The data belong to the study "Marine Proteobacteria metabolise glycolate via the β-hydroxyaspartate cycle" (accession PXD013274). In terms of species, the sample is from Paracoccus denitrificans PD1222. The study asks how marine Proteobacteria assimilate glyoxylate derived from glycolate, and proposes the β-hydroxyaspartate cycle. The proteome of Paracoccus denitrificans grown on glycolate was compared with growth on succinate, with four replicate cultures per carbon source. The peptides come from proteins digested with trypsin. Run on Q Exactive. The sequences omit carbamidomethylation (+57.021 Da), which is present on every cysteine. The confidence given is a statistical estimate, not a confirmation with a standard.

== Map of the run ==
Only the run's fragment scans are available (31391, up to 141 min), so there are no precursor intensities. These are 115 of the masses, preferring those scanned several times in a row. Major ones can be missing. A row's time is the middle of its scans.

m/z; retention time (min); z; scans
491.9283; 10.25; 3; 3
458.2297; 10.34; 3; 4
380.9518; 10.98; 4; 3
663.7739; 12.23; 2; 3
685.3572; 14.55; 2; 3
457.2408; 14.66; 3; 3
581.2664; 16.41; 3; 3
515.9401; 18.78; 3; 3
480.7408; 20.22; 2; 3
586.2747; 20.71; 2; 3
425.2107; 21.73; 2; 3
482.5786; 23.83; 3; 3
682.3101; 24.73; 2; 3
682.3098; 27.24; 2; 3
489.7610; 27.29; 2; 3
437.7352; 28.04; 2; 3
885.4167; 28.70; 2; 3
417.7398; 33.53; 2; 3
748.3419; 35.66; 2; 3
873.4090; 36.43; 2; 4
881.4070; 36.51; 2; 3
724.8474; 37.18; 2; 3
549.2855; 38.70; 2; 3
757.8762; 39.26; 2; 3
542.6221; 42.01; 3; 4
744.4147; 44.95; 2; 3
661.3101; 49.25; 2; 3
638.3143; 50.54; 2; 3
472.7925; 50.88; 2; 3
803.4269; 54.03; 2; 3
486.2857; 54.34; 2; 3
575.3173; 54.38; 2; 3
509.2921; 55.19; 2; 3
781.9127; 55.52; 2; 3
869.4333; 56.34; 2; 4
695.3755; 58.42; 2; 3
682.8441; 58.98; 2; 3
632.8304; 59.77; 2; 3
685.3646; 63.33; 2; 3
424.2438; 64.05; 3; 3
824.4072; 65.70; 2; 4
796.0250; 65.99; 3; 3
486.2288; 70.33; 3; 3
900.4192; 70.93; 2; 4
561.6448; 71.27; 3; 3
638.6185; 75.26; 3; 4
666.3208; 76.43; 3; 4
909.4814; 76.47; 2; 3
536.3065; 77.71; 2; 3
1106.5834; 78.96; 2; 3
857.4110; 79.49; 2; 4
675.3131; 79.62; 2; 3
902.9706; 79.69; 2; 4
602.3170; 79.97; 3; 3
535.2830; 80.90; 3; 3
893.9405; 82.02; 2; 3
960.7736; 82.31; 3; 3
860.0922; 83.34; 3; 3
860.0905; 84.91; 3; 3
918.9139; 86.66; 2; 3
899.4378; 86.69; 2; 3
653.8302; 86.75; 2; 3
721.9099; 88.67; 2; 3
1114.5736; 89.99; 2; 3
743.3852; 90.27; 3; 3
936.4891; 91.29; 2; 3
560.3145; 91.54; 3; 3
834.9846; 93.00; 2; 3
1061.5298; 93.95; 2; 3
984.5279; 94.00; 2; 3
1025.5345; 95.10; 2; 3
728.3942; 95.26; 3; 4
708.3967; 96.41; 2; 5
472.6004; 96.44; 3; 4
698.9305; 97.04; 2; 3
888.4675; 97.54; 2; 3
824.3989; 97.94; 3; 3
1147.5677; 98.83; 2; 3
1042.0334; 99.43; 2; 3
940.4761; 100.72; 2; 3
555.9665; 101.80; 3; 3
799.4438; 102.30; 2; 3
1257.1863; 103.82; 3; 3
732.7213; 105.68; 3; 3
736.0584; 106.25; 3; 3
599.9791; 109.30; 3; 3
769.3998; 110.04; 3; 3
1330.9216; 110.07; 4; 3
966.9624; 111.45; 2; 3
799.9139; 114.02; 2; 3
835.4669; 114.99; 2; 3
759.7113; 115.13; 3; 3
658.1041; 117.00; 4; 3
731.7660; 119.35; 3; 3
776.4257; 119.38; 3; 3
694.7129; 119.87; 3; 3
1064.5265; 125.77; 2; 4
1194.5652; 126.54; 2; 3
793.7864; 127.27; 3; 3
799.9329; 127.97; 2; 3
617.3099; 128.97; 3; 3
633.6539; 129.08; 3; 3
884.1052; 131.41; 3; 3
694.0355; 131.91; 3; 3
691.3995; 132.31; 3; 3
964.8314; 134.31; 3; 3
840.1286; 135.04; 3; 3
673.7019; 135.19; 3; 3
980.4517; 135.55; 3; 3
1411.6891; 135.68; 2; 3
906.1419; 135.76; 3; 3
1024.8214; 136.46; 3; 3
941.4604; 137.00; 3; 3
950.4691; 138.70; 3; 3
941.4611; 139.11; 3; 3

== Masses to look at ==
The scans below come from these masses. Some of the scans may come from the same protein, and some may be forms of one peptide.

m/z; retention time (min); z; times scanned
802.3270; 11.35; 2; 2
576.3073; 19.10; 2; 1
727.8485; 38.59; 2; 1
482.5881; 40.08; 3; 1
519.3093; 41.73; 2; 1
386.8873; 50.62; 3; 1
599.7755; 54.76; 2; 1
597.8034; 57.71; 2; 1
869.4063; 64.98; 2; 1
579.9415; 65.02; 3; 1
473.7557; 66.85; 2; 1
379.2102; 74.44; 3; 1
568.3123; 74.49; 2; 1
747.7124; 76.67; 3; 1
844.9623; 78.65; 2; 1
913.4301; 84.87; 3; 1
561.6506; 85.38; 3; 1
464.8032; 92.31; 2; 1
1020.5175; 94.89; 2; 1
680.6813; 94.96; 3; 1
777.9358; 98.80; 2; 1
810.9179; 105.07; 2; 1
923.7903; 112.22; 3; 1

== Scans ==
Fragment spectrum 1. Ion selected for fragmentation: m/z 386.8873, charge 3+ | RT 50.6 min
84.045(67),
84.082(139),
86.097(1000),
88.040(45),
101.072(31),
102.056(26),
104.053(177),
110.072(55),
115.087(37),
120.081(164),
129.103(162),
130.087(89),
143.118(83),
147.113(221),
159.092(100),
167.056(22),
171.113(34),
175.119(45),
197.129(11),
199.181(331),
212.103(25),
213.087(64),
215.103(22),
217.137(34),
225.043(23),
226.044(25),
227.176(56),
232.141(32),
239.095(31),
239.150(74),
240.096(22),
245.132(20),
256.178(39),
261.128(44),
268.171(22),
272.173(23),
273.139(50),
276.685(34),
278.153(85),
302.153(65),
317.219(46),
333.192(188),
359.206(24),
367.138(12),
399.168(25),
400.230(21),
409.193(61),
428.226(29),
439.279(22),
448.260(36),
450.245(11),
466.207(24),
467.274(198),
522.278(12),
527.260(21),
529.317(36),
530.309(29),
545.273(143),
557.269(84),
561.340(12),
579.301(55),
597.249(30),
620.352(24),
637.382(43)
Interpreted peaks:
147.113	y1+ +K
278.153	y2+ +M
409.193	y3+ +M
522.278	y4+ +L
579.301	y5+ +G
256.178	b2+ +VR
467.274	b4+ +PN
637.382	b6+ +LG
129.103	y1-H2O+
130.087	y1-NH3+
261.128	y2-NH3+
239.150	b2-NH3+
450.245	b4-NH3+
620.352	b6-NH3+
439.279	a4+
143.118	int LG-CO
171.113	int LG
212.103	int PN
217.137	int LM-CO
245.132	int LM
302.153	int GLM
84.082	Imm-K-NH3
86.097	Imm-L/I
104.053	Imm-M
Proposed sequence: VRPNLGLMMK [very strong]
Source protein: Cobaltochelatase subunit CobT (Pden_2191, A1B439)

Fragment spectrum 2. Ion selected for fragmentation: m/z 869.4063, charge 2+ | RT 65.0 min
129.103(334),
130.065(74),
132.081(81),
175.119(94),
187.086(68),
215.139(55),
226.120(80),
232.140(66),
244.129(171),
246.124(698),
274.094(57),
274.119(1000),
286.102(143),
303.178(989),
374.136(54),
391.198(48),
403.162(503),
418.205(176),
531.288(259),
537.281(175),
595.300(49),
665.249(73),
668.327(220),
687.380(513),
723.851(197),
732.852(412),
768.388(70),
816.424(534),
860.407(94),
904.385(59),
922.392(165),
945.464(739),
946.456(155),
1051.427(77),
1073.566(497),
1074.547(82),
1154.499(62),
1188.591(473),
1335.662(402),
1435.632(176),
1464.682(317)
Interpreted peaks:
175.119	y1+ +R
232.140	y2+ +G
303.178	y3+ +A
418.205	y4+ +D
531.288	y5+ +L
687.380	y7+ +GV
816.424	y8+ +E
945.464	y9+ +E
1073.566	y10+ +K
537.281	y10++
1188.591	y11+ +D
1335.662	y12+ +F
668.327	y12++
1464.682	y13+ +E
732.852	y13++
274.119	b2+ +SW
403.162	b3+ +E
665.249	b5+ +FD
922.392	b7+ +KE
1051.427	b8+ +E
1435.632	b12+
723.851	y13-H2O++
904.385	b7-H2O+
246.124	a2+
860.407	prec-H2O++
244.129	int DK
391.198	int FDK
Proposed sequence: SWEFDKEEGVLDAGR [very strong]
Source protein: Cobaltochelatase subunit CobT (Pden_2191, A1B439)

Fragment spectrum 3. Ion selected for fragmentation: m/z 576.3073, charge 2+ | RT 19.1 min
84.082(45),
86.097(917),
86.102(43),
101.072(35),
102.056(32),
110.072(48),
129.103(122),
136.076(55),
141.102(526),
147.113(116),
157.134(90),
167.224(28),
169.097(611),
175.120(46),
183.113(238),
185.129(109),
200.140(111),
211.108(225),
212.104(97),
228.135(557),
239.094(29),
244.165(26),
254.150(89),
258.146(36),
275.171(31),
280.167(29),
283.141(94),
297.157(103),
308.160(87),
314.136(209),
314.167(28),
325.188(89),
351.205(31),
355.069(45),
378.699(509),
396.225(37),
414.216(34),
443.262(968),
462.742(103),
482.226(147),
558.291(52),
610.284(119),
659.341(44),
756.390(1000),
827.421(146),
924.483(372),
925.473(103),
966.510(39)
Interpreted peaks:
147.113	y1+ +K
275.171	y2+ +Q
443.262	y4+ +PA
558.291	y5+ +D
659.341	y6+ +T
756.390	y7+ +P
378.699	y7++
827.421	y8+ +A
414.216	y8++
924.483	y9+ +P
462.742	y9++
228.135	b2+ +LN
325.188	b3+ +P
396.225	b4+ +A
129.103	y1-H2O+
258.146	y2-NH3+
211.108	b2-NH3+
308.160	b3-NH3+
200.140	a2+
141.102	int PA-CO
169.097	int PA
212.104	int NP
283.141	int NPA
297.157	int PAQ
314.136	int PTD
482.226	int PAPTD
610.284	int PTDPAQ
84.082	Imm-K-NH3
86.097	Imm-L/I
101.072	Imm-Q
Proposed sequence: LNPAPTDPAQK [very strong]
Source protein: Membrane protein insertase YidC (yidC, A1B0E4)

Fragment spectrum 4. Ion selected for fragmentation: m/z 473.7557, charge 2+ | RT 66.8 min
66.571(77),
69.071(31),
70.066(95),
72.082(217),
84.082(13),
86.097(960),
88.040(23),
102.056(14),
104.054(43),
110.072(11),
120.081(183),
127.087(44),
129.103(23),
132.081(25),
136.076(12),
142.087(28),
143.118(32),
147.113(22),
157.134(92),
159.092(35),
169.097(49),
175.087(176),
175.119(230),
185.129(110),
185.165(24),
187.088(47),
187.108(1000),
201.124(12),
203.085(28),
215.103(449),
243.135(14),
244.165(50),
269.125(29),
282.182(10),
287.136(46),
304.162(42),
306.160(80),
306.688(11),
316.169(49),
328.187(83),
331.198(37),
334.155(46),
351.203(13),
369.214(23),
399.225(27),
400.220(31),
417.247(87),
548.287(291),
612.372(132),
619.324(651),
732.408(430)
Interpreted peaks:
175.119	y1+ +R
304.162	y2+ +E
417.247	y3+ +I
548.287	y4+ +M
619.324	y5+ +A
732.408	y6+ +I
215.103	b2+ +DV
328.187	b3+ +I
399.225	b4+ +A
287.136	y2-NH3+
400.220	y3-NH3+
88.040	a1+
187.108	a2+
157.134	int IA-CO
185.129	int IA
203.085	int AM
243.135	int IE
316.169	int IAM
72.082	Imm-V
86.097	Imm-L/I
102.056	Imm-E
104.054	Imm-M
Proposed sequence: DVIAMIER [very strong]
Source protein: Cobaltochelatase subunit CobT (Pden_2191, A1B439)

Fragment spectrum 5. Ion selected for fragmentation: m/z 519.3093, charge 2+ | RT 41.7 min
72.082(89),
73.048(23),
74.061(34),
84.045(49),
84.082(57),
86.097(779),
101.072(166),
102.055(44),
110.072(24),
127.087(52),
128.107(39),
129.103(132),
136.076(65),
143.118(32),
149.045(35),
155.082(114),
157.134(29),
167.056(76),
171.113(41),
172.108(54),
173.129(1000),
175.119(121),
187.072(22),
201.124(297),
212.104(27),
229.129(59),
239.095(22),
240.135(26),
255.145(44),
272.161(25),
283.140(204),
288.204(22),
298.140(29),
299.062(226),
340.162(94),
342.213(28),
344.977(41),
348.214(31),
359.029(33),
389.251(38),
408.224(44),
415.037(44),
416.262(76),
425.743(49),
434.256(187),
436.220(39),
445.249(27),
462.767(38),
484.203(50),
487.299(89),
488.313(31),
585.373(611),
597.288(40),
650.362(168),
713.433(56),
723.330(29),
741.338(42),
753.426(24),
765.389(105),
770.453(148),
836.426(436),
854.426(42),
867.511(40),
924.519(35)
Interpreted peaks:
175.119	y1+ +R
288.204	y2+ +L
389.251	y3+ +T
585.373	y5+ +PV
713.433	y6+ +Q
770.453	y7+ +G
867.511	y8+ +P
434.256	y8++
924.519	y9+ +G
462.767	y9++
171.113	b2+ +LG
348.214	y6-H2O++
753.426	y7-NH3+
425.743	y8-NH3++
436.220	b5-NH3+
143.118	a2+
212.104	int GPG
283.140	int PGQ
340.162	int GPGQ
72.082	Imm-V
74.061	Imm-T
84.045	Imm-Q-NH3
86.097	Imm-L/I
101.072	Imm-Q
Proposed sequence: LGPGQPVTLR [very strong]
Source protein: Membrane protein insertase YidC (yidC, A1B0E4)
Further peaks fit a co-eluting peptide: TVADYAGALR, 2+, precursor 518.77. Ions: b2+ 201.124, b3+ 272.161, y4+ 416.262, y5+ 487.299, y6+ 650.362, y7+ 765.389, y8+ 836.426

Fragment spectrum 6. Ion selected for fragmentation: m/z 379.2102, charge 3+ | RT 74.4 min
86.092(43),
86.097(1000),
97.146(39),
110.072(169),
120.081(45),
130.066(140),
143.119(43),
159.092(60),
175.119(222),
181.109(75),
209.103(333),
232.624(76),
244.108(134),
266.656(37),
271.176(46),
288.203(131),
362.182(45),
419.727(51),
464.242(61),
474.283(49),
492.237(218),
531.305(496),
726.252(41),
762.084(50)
Interpreted peaks:
175.119	y1+ +R
288.203	y2+ +I
474.283	y3+ +W
531.305	y4+ +G
209.103	b2+ +HA
492.237	b4+ +PW
271.176	y2-NH3+
181.109	a2+
464.242	a4+
244.108	int GW
86.097	Imm-L/I
110.072	Imm-H
159.092	Imm-W
Proposed sequence: HAPWIGWIR [very strong]
Source protein: Membrane protein insertase YidC (yidC, A1B0E4)

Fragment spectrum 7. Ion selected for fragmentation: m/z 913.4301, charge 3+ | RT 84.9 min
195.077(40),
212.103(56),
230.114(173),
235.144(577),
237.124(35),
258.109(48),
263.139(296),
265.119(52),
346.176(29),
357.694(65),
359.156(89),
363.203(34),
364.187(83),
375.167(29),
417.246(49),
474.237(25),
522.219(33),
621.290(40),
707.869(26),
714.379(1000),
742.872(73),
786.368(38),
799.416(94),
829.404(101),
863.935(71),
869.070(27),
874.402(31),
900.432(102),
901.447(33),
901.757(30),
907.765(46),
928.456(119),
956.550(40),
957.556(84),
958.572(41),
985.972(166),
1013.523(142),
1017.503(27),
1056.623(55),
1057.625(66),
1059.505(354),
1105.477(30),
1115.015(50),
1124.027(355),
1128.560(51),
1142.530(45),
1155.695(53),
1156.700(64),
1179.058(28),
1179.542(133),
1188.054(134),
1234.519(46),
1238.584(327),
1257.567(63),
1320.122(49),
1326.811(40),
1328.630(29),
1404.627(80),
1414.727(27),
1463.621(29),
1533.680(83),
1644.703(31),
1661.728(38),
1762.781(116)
Interpreted peaks:
417.246	y3+ +LER
714.379	y6+ +PAE
357.694	y6++
829.404	y7+ +D
1013.523	y9+ +LA
1128.560	y10+ +D
1328.630	y12+ +AE
742.872	y13++ +R
799.416	y14++ +I
863.935	y15++ +E
928.456	y16++ +E
985.972	y17++ +D
1059.505	y18++ +F
1124.027	y19++ +E
1188.054	y20++ +Q
1238.584	y21++ +T
1320.122	y22++ +Y
263.139	b2+ +VY
364.187	b3+ +T
621.290	b5+ +QE
1115.015	y19-H2O++
1179.058	y20-H2O++
1179.542	y20-NH3++
346.176	b3-H2O+
474.237	b4-H2O+
235.144	a2+
907.765	prec-NH3+++
212.103	int TQ-H2O
230.114	int TQ
237.124	int YT-CO
258.109	int QE
265.119	int YT
359.156	int TQE
522.219	int YTQE
Proposed sequence: VYTQEFDEEIRAEDLADPAELER [very strong]
Source protein: Cobaltochelatase subunit CobT (Pden_2191, A1B439)

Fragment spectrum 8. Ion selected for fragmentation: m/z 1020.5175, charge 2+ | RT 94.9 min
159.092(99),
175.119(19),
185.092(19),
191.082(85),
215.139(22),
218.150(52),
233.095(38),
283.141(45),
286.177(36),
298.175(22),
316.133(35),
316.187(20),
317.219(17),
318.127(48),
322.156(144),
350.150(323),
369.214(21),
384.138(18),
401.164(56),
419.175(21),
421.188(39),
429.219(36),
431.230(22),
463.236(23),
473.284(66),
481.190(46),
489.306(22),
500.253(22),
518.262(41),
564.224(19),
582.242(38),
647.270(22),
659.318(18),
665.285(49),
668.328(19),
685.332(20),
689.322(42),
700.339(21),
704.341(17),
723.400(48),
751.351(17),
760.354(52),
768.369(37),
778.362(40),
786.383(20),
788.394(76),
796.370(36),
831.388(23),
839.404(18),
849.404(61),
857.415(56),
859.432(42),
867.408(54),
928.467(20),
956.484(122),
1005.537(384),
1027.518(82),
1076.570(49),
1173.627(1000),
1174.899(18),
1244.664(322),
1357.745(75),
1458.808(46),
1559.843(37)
Interpreted peaks:
218.150	y2+ +AK
317.219	y3+ +V
489.306	y5+ +TA
723.400	y7+ +SF
1005.537	y10+ +PGQ
1076.570	y11+ +A
1173.627	y12+ +P
1244.664	y13+ +A
1357.745	y14+ +L
1458.808	y15+ +T
1559.843	y16+ +T
350.150	b2+ +YW
481.190	b3+ +M
582.242	b4+ +T
796.370	b6+ +TL
867.408	b7+ +A
564.224	b4-H2O+
778.362	b6-H2O+
849.404	b7-H2O+
322.156	a2+
215.139	int TL
233.095	int MT
283.141	int PGQ
286.177	int TLA
298.175	int TTL-H2O
316.187	int TTL
318.127	int WM
401.164	int WMT-H2O
419.175	int WMT
159.092	Imm-W
Proposed sequence: YWMTTLAPAPGQSFTAVAK [very strong]
Source protein: Membrane protein insertase YidC (yidC, A1B0E4)

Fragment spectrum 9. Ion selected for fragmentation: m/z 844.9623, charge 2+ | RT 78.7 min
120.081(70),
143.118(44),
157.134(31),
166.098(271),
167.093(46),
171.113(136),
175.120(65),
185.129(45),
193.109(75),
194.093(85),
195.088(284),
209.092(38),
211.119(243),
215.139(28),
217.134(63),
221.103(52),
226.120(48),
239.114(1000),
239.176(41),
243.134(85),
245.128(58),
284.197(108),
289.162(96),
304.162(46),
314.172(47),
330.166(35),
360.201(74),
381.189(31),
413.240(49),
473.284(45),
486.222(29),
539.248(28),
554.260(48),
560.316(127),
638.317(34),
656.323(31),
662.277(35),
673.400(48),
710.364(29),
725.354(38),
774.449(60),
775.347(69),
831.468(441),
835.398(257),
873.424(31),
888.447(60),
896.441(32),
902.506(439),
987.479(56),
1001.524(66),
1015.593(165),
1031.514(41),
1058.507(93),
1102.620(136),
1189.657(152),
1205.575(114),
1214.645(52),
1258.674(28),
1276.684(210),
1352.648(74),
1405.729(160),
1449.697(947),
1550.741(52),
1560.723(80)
Interpreted peaks:
175.120	y1+ +R
289.162	y3+ +GG
360.201	y4+ +A
473.284	y5+ +L
560.316	y6+ +S
673.400	y7+ +I
774.449	y8+ +T
831.468	y9+ +G
902.506	y10+ +A
1015.593	y11+ +L
1102.620	y12+ +S
1189.657	y13+ +S
1276.684	y14+ +S
1405.729	y15+ +E
171.113	b2+ +VA
284.197	b3+ +I
413.240	b4+ +E
1258.674	y14-H2O+
656.323	b7-H2O+
143.118	a2+
314.172	int AIE
330.166	int IES
Proposed sequence: VAIESSSLAGTISLAGGR [very strong]
Source protein: Membrane protein insertase YidC (yidC, A1B0E4)

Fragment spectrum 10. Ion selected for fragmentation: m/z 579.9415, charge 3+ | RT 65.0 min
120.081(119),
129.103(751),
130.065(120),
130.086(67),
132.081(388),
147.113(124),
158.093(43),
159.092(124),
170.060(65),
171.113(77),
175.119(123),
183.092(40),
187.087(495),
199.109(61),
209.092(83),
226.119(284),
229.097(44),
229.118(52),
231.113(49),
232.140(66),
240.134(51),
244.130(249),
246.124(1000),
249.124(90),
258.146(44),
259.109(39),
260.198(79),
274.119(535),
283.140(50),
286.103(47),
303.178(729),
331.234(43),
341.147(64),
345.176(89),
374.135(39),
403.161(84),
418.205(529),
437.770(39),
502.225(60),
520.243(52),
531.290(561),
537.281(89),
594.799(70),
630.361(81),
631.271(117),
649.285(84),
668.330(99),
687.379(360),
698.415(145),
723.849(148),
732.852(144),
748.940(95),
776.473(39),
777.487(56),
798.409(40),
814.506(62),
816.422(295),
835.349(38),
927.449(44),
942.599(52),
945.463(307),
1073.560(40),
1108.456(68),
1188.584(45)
Same neutral mass as scan 2, in a different charge state and at about the same time. The peaks in common include scan 2's y7+, y8+, y9+, y10+, y10++, y11+, y12++ and y13++.
Interpreted peaks:
175.119	y1+ +R
232.140	y2+ +G
303.178	y3+ +A
418.205	y4+ +D
531.290	y5+ +L
630.361	y6+ +V
687.379	y7+ +G
816.422	y8+ +E
945.463	y9+ +E
1073.560	y10+ +K
537.281	y10++
1188.584	y11+ +D
594.799	y11++
668.330	y12++ +F
732.852	y13++ +E
274.119	b2+ +SW
403.161	b3+ +E
1108.456	b9+
158.093	y1-NH3+
798.409	y8-H2O+
927.449	y9-H2O+
723.849	y13-H2O++
246.124	a2+
229.118	int LD
240.134	int KE-H2O
258.146	int KE
520.243	int EFDK
120.081	Imm-F
159.092	Imm-W
Proposed sequence: SWEFDKEEGVLDAGR [very strong]
Source protein: Cobaltochelatase subunit CobT (Pden_2191, A1B439)
Further peaks fit a co-eluting peptide: DKTPDQLKEQLLALK, 3+, precursor 580.67. Ions: y1+ 147.113, b2+ 244.130, y2+ 260.198, y3+ 331.234, b3+ 345.176, y7+ 814.506, y8+ 942.599

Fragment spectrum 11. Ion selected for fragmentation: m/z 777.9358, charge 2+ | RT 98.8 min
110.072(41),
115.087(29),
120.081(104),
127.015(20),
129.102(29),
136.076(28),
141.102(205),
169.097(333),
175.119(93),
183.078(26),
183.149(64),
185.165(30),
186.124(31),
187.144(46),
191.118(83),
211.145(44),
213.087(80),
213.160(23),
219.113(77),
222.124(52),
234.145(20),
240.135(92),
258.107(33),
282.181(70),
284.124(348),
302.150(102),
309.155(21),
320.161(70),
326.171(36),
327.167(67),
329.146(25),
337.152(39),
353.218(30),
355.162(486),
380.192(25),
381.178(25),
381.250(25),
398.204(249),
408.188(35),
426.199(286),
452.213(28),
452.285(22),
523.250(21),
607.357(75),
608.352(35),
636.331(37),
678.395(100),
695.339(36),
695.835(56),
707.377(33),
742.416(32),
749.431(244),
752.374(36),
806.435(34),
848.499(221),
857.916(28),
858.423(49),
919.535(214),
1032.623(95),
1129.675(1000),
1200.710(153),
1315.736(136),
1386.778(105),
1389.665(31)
Interpreted peaks:
175.119	y1+ +R
607.357	y5+
678.395	y6+ +A
749.431	y7+ +A
848.499	y8+ +V
919.535	y9+ +A
1032.623	y10+ +L
1129.675	y11+ +P
1200.710	y12+ +A
1315.736	y13+ +D
1386.778	y14+ +A
742.416	y15++ +P
169.097	b2+ +AP
240.135	b3+ +A
355.162	b4+ +D
426.199	b5+ +A
523.250	b6+ +P
636.331	b7+ +L
707.377	b8+ +A
806.435	b9+ +V
222.124	b3-H2O+
337.152	b4-H2O+
408.188	b5-H2O+
141.102	a2+
327.167	a4+
398.204	a5+
183.149	int PL-CO
185.165	int IV-CO
211.145	int PL
213.160	int IV
258.107	int ADA
282.181	int APL
284.124	int PAD
353.218	int APLA
381.250	int PLAV
452.213	int PADAP
452.285	int PLAVA
136.076	Imm-Y
Proposed sequence: APADAPLAVAAGYIVR [very strong]
Source protein: Cobaltochelatase subunit CobT (Pden_2191, A1B439)

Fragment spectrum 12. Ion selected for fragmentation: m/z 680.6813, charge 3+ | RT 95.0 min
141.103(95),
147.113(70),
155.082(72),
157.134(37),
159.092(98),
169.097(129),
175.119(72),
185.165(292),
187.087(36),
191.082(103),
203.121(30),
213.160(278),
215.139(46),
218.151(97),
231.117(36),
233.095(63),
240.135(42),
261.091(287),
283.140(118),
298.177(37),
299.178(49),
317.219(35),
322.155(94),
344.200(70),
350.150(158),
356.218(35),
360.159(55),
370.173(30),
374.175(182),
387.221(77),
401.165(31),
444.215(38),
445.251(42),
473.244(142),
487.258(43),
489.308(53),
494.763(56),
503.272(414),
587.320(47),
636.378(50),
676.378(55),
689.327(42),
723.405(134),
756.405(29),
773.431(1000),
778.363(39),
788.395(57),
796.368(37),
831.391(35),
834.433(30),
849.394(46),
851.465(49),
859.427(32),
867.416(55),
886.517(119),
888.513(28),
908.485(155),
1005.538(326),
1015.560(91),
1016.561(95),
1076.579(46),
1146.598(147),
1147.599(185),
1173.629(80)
The same neutral mass as scan 8, at another charge and at about the same time. Shared peaks include scan 8's b7+, y2+, y3+, y5+, y7+, y10+, y11+ and y12+.
Interpreted peaks:
147.113	y1+ +K
218.151	y2+ +A
317.219	y3+ +V
489.308	y5+ +TA
636.378	y6+ +F
723.405	y7+ +S
851.465	y8+ +Q
908.485	y9+ +G
1005.538	y10+ +P
503.272	y10++
1076.579	y11+ +A
1173.629	y12+ +P
587.320	y12++
350.150	b2+ +YW
796.368	b6+
867.416	b7+ +A
834.433	y8-NH3+
494.763	y10-NH3++
778.363	b6-H2O+
849.394	b7-H2O+
322.155	a2+
240.135	int APA
283.140	int PGQ
370.173	int PGQS
159.092	Imm-W
Proposed sequence: YWMTTLAPAPGQSFTAVAK [very strong]
Source protein: Membrane protein insertase YidC (yidC, A1B0E4)

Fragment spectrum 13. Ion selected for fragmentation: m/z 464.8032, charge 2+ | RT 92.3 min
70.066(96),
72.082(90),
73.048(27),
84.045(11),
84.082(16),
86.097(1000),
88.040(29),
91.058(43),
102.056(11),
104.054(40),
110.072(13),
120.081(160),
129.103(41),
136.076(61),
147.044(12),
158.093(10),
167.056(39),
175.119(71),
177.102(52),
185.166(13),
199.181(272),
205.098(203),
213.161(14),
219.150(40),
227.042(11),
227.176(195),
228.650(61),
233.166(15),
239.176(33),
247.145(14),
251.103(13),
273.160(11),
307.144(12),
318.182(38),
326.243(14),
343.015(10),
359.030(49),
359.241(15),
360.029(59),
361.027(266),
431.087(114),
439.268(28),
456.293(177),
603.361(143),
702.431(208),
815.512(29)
Interpreted peaks:
175.119	y1+ +R
359.241	y3+ +LA
456.293	y4+ +P
228.650	y4++
603.361	y5+ +F
702.431	y6+ +V
815.512	y7+ +L
227.176	b2+ +LL
326.243	b3+ +V
158.093	y1-NH3+
439.268	y4-NH3+
199.181	a2+
185.166	int LV-CO
213.161	int LV
219.150	int VF-CO
247.145	int VF
70.066	Imm-P
72.082	Imm-V
86.097	Imm-L/I
120.081	Imm-F
Proposed sequence: LLVFPLAR [very strong]
Source protein: Membrane protein insertase YidC (yidC, A1B0E4)

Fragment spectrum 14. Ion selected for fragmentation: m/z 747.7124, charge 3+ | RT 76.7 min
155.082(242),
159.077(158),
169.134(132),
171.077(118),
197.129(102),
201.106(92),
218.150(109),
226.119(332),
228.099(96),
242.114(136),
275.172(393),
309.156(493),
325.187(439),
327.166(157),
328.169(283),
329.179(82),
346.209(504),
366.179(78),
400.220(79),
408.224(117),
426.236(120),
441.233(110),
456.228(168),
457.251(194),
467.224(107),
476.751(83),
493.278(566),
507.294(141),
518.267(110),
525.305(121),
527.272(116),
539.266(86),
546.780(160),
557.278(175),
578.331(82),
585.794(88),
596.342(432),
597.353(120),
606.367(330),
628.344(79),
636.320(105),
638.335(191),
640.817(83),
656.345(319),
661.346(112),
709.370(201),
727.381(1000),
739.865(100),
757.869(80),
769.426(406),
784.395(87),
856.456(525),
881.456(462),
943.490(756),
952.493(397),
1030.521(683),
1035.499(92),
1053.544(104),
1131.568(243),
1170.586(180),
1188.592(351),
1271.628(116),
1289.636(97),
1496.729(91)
Interpreted peaks:
218.150	y2+ +AK
275.172	y3+ +G
346.209	y4+ +A
493.278	y5+ +F
606.367	y6+ +L
769.426	y7+ +Y
856.456	y8+ +S
943.490	y9+ +S
1030.521	y10+ +S
1131.568	y11+ +T
1188.592	y12+ +G
1289.636	y13+ +T
328.169	b3+ +MPV
456.228	b4+ +Q
557.278	b5+ +T
656.345	b6+ +V
727.381	b7+ +A
881.456	b9+ +PG
952.493	b10+ +A
1053.544	b11+ +T
329.179	y4-NH3+
1170.586	y12-H2O+
585.794	y12-H2O++
1271.628	y13-H2O+
636.320	y13-H2O++
1496.729	y16-H2O+
784.395	y17-H2O++
539.266	b5-H2O+
638.335	b6-H2O+
709.370	b7-H2O+
201.106	a2+
155.082	int PG
159.077	int TG
169.134	int PV-CO
197.129	int PV
226.119	int APG
325.187	int PVQ
327.166	int PGAT
400.220	int QTVA
426.236	int PVQT
525.305	int PVQTV
596.342	int PVQTVA
Proposed sequence: MPVQTVAPGATGTSSSYLFAGAK [strong]
Source protein: Membrane protein insertase YidC (yidC, A1B0E4)

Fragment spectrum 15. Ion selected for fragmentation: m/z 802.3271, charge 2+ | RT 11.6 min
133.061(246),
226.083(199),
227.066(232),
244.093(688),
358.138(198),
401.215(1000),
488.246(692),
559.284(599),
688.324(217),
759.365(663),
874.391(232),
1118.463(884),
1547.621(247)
Interpreted peaks:
401.215	y3+ +PER
488.246	y4+ +S
559.284	y5+ +A
688.324	y6+ +E
759.365	y7+ +A
874.391	y8+ +D
1118.463	y10+ +DE
244.093	b2+ +DQ
358.138	b3+ +N
226.083	b2-H2O+
227.066	b2-NH3+
Proposed sequence: DQNQDEDAEASPER [very strong]
Source protein: Cobaltochelatase subunit CobT (Pden_2191, A1B439)

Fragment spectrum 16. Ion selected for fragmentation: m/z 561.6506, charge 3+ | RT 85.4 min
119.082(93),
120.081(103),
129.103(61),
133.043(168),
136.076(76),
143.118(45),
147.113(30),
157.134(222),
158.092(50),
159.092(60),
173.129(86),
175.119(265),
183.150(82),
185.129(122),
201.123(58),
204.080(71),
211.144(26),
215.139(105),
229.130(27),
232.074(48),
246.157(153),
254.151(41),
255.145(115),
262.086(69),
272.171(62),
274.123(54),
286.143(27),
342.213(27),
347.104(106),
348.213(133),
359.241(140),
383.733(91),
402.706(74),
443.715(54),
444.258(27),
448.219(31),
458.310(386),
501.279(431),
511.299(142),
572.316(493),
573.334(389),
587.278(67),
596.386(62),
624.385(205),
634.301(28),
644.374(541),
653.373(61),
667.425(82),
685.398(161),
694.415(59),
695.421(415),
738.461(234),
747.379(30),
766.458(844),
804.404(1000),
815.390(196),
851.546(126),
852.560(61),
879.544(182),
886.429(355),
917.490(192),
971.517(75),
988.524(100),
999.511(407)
Interpreted peaks:
175.119	y1+ +R
246.157	y2+ +A
359.241	y3+ +L
458.310	y4+ +V
573.334	y5+ +D
644.374	y6+ +A
804.404	y7+ +C
402.706	y7++
917.490	y8+ +I
988.524	y9+ +A
511.299	b5+
624.385	b6+ +I
695.421	b7+ +A
348.213	b7++
766.458	b8+ +A
383.733	b8++
879.544	b9+ +I
158.092	y1-NH3+
229.130	y2-NH3+
342.213	y3-NH3+
596.386	a6+
667.425	a7+
738.461	a8+
851.546	a9+
157.134	int IA-CO
173.129	int IS-CO
183.150	int PI-CO
185.129	int IA
201.123	int IS
204.080	int CA-CO
211.144	int PI
232.074	int CA
274.123	int IC
286.143	int ADV
347.104	int CAD
133.043	Imm-C(cam)
Proposed sequence: GRPISIAAICADVLAR [very strong]
Source protein: Cobaltochelatase subunit CobT (Pden_2191, A1B439)
Further peaks fit a co-eluting peptide: DRVTDIDALIAGATPR, 3+, precursor 561.97. Ions: y2+ 272.171, y4+ 444.258, y5+ 501.279, y6+ 572.316, b5+ 587.278, y7+ 685.398, b7+ 815.390, b8+ 886.429, b9+ 999.511

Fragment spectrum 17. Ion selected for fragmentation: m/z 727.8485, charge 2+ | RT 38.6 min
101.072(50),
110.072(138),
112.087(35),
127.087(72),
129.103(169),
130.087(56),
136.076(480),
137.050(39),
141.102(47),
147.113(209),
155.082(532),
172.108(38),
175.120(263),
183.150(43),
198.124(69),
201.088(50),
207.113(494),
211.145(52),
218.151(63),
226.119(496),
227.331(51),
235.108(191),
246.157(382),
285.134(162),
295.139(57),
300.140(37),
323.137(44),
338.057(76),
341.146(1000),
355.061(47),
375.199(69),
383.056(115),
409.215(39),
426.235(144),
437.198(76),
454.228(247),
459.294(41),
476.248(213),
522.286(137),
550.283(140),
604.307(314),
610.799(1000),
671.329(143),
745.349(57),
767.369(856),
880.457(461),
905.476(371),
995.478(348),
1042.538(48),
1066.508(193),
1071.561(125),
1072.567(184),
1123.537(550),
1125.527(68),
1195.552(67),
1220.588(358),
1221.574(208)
Interpreted peaks:
175.120	y1+ +R
246.157	y2+ +A
375.199	y3+ +E
476.248	y4+ +T
604.307	y5+ +Q
767.369	y6+ +Y
880.457	y7+ +I
995.478	y8+ +D
1066.508	y9+ +A
1123.537	y10+ +G
1220.588	y11+ +P
610.799	y11++
235.108	b2+ +YA
207.113	a2+
127.087	int PG-CO
155.082	int PG
201.088	int EA
226.119	int APG
341.146	int PGAD
454.228	int PGADI
101.072	Imm-Q
112.087	Imm-R-NH3
136.076	Imm-Y
Proposed sequence: YAPGADIYQTEAR [very strong]
Source protein: Membrane protein insertase YidC (yidC, A1B0E4)

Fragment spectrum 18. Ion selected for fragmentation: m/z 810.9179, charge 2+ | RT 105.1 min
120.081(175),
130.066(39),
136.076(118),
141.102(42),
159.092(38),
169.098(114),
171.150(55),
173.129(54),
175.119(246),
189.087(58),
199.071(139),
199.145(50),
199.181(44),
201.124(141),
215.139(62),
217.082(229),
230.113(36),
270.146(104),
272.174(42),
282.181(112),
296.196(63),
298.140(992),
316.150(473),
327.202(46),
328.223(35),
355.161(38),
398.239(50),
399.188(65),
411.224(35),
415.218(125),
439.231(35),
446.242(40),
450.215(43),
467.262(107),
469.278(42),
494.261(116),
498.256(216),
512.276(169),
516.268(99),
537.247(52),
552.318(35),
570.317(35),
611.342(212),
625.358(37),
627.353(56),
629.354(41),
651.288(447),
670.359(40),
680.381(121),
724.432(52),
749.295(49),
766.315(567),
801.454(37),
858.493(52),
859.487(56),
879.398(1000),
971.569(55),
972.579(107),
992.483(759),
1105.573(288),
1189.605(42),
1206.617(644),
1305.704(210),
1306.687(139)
Interpreted peaks:
175.119	y1+ +R
450.215	y4+ +GSM
537.247	y5+ +S
651.288	y6+ +N
766.315	y7+ +D
879.398	y8+ +L
992.483	y9+ +L
1105.573	y10+ +L
1206.617	y11+ +T
217.082	b2+ +DT
316.150	b3+ +V
415.218	b4+ +V
516.268	b5+ +T
629.354	b6+ +L
749.295	y7-NH3+
1189.605	y11-NH3+
199.071	b2-H2O+
298.140	b3-H2O+
498.256	b5-H2O+
611.342	b6-H2O+
724.432	b7-H2O+
189.087	a2+
171.150	int VV-CO
173.129	int TV-CO
199.145	int VV
201.124	int TV
215.139	int TL
328.223	int TLL
Proposed sequence: DTVVTLLLDNSGSMR [moderate] / DTVVTLLIDNSGSMR [very weak]
I/L variants: identical fragment masses.
Source protein: Cobaltochelatase subunit CobT (Pden_2191, A1B439)

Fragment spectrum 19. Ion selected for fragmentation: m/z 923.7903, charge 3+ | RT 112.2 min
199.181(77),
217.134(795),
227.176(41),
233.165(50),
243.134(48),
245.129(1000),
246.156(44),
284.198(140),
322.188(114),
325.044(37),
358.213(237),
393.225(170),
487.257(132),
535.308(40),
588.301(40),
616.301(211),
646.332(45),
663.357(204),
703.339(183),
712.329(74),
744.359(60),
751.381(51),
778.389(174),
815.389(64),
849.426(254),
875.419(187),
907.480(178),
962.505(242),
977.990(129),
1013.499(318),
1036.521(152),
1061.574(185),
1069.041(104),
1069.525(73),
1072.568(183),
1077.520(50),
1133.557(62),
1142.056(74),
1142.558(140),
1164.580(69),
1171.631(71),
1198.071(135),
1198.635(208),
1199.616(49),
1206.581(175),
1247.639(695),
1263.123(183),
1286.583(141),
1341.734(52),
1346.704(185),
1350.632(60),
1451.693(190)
Interpreted peaks:
246.156	y2+ +AR
393.225	y3+ +F
535.308	y5+ +AA
663.357	y6+ +Q
778.389	y7+ +D
849.426	y8+ +A
962.505	y9+ +L
1061.574	y10+ +V
1247.639	y12+ +GE
1346.704	y13+ +V
977.990	y19++
1013.499	y20++ +A
1077.520	y21++ +Q
1142.056	y22++ +E
1206.581	y23++ +E
1263.123	y24++ +I
245.129	b2+ +PF
358.213	b3+ +I
487.257	b4+ +E
616.301	b5+ +E
744.359	b6+ +Q
815.389	b7+ +A
1286.583	b12+
712.329	b13++ +H
646.332	y6-NH3+
1133.557	y22-NH3++
1198.071	y23-NH3++
217.134	a2+
588.301	a5+
243.134	int IE
284.198	int VLA
1142.558	y22++ isotope
Proposed sequence: PFIEEQAGADLDHVGEVLADQAAFAR [very strong]
Source protein: Cobaltochelatase subunit CobT (Pden_2191, A1B439)

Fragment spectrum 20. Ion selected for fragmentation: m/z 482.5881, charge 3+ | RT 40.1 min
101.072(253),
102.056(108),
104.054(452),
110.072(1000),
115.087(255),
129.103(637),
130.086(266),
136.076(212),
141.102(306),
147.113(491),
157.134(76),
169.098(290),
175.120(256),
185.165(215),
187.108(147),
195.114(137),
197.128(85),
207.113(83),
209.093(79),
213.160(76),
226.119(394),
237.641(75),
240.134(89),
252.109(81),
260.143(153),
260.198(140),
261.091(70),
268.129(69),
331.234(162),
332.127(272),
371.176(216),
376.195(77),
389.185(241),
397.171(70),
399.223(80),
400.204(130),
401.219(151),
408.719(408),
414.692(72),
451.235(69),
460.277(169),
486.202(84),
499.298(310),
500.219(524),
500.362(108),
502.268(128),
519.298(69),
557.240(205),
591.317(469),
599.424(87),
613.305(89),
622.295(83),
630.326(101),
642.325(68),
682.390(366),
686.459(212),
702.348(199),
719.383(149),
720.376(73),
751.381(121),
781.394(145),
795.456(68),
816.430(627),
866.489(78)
Interpreted peaks:
147.113	y1+ +K
260.198	y2+ +I
331.234	y3+ +A
460.277	y4+ +E
591.317	y5+ +M
719.383	y6+ +Q
816.430	y7+ +P
408.719	y7++
260.143	b2+ +MK
389.185	b3+ +E
502.268	b4+ +L
630.326	b5+ +Q
129.103	y1-H2O+
130.086	y1-NH3+
702.348	y6-NH3+
400.204	y7-NH3++
371.176	b3-H2O+
613.305	b5-NH3+
332.127	int MEA
486.202	int PQME
557.240	int PQMEA
101.072	Imm-Q
102.056	Imm-E
104.054	Imm-M
Proposed sequence: MKELQPQMEAIK [very strong]
Source protein: Membrane protein insertase YidC (yidC, A1B0E4)

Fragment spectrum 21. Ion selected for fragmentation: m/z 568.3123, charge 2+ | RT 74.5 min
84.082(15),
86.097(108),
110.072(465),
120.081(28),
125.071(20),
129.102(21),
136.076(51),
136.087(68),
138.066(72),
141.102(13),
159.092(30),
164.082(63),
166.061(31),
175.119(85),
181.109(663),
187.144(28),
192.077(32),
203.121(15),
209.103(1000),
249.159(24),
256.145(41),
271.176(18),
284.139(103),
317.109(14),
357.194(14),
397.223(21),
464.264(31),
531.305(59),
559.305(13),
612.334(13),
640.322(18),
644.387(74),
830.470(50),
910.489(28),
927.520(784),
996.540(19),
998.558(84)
The same neutral mass as scan 6, in a different charge state and at about the same time. The peaks in common include that scan's b2+, y1+ and y4+.
Interpreted peaks:
175.119	y1+ +R
531.305	y4+ +GWI
644.387	y5+ +I
830.470	y6+ +W
927.520	y7+ +P
464.264	y7++
998.558	y8+ +A
209.103	b2+ +HA
271.176	y2-NH3+
910.489	y7-NH3+
181.109	a2+
559.305	prec-H2O++
256.145	int PW-CO
284.139	int PW
357.194	int WIG
397.223	int PWI
640.322	int PWIGW
86.097	Imm-L/I
110.072	Imm-H
159.092	Imm-W
Proposed sequence: HAPWIGWIR [very strong]
Source protein: Membrane protein insertase YidC (yidC, A1B0E4)

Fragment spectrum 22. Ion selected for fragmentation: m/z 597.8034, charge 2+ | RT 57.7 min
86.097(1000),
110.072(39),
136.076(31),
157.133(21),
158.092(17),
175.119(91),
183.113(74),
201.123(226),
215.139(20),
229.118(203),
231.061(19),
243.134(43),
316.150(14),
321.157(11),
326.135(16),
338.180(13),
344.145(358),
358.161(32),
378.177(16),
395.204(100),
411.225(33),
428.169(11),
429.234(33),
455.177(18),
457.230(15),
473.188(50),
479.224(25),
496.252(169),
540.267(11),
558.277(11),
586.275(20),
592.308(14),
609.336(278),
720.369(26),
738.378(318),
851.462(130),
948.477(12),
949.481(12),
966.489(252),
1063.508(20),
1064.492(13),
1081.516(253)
Interpreted peaks:
175.119	y1+ +R
338.180	y2+ +Y
395.204	y3+ +G
496.252	y4+ +T
609.336	y5+ +L
738.378	y6+ +E
851.462	y7+ +L
966.489	y8+ +D
1081.516	y9+ +D
229.118	b2+ +ID
344.145	b3+ +D
457.230	b4+ +L
586.275	b5+ +E
158.092	y1-NH3+
321.157	y2-NH3+
378.177	y3-NH3+
479.224	y4-NH3+
592.308	y5-NH3+
720.369	y6-H2O+
948.477	y8-H2O+
1063.508	y9-H2O+
1064.492	y9-NH3+
326.135	b3-H2O+
201.123	a2+
316.150	a3+
429.234	a4+
558.277	a5+
215.139	int LT
231.061	int DD
243.134	int LE
358.161	int DLE
473.188	int DDLE
86.097	Imm-L/I
136.076	Imm-Y
949.481	y8-H2O+ isotope
Proposed sequence: IDDLELTGYR [very strong]
Source protein: Membrane protein insertase YidC (yidC, A1B0E4)

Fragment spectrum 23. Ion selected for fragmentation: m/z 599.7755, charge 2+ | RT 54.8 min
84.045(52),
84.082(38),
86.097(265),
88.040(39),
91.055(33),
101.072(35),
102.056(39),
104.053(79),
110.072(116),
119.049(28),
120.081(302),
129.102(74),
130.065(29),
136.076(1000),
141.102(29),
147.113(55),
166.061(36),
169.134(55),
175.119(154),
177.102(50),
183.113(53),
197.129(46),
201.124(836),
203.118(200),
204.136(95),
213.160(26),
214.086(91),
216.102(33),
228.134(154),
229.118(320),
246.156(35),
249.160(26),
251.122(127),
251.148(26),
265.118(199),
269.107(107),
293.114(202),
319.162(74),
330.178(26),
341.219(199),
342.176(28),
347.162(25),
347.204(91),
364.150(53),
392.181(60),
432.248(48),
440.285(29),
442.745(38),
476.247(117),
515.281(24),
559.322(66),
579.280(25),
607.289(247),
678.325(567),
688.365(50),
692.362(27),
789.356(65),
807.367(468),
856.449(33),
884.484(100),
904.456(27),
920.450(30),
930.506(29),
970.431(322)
Interpreted peaks:
175.119	y1+ +R
246.156	y2+ +A
347.204	y3+ +T
476.247	y4+ +E
607.289	y5+ +M
678.325	y6+ +A
807.367	y7+ +E
970.431	y8+ +Y
229.118	b2+ +DL
392.181	b3+ +Y
330.178	y3-NH3+
789.356	y7-H2O+
88.040	a1+
201.124	a2+
265.118	int YE-CO
293.114	int YE
364.150	int YEA
84.045	Imm-E-H2O
86.097	Imm-L/I
102.056	Imm-E
104.053	Imm-M
136.076	Imm-Y
Proposed sequence: DLYEAMETAR [very strong]
Source protein: Cobaltochelatase subunit CobT (Pden_2191, A1B439)

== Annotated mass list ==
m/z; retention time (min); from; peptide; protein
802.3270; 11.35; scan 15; DQNQDEDAEASPER; Cobaltochelatase subunit CobT (A1B439)
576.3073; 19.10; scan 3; LNPAPTDPAQK; yidC
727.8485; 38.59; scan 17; YAPGADIYQTEAR; yidC
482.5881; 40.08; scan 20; MKELQPQMEAIK; yidC
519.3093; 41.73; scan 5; LGPGQPVTLR; yidC
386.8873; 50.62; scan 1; VRPNLGLMMK; Cobaltochelatase subunit CobT (A1B439)
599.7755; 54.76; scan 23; DLYEAMETAR; Cobaltochelatase subunit CobT (A1B439)
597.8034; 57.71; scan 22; IDDLELTGYR; yidC
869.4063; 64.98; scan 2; SWEFDKEEGVLDAGR; Cobaltochelatase subunit CobT (A1B439)
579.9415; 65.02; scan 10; SWEFDKEEGVLDAGR; Cobaltochelatase subunit CobT (A1B439)
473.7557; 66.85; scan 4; DVIAMIER; Cobaltochelatase subunit CobT (A1B439)
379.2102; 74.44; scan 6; HAPWIGWIR; yidC
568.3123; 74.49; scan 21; HAPWIGWIR; yidC
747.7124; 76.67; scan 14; MPVQTVAPGATGTSSSYLFAGAK; yidC
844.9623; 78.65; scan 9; VAIESSSLAGTISLAGGR; yidC
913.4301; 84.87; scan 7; VYTQEFDEEIRAEDLADPAELER; Cobaltochelatase subunit CobT (A1B439)
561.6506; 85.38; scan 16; GRPISIAAICADVLAR; Cobaltochelatase subunit CobT (A1B439)
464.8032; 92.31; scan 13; LLVFPLAR; yidC
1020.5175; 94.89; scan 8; YWMTTLAPAPGQSFTAVAK; yidC
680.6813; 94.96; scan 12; YWMTTLAPAPGQSFTAVAK; yidC
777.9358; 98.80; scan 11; APADAPLAVAAGYIVR; Cobaltochelatase subunit CobT (A1B439)
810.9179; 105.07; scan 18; DTVVTLLLDNSGSMR (I or L uncertain); Cobaltochelatase subunit CobT (A1B439)
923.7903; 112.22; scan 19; PFIEEQAGADLDHVGEVLADQAAFAR; Cobaltochelatase subunit CobT (A1B439)

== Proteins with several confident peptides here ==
- Scans 1, 2, 4, 7, 10, 11, 15, 16, 18, 19 and 23: 10 peptides of Cobaltochelatase subunit CobT (Pden_2191, A1B439). These scans cover residues 92-101, 135-150, 171-196, 240-253, 304-326, 360-374, 398-428, 486-495 and 553-560 of its 620 residues.
- Scans 3, 5, 6, 8, 9, 12, 13, 14, 17, 20, 21 and 22: 10 peptides of Membrane protein insertase YidC (yidC, A1B0E4). These scans cover residues 83-110, 184-193, 299-353, 413-420, 429-440, 494-502 and 552-562 of its 635 residues.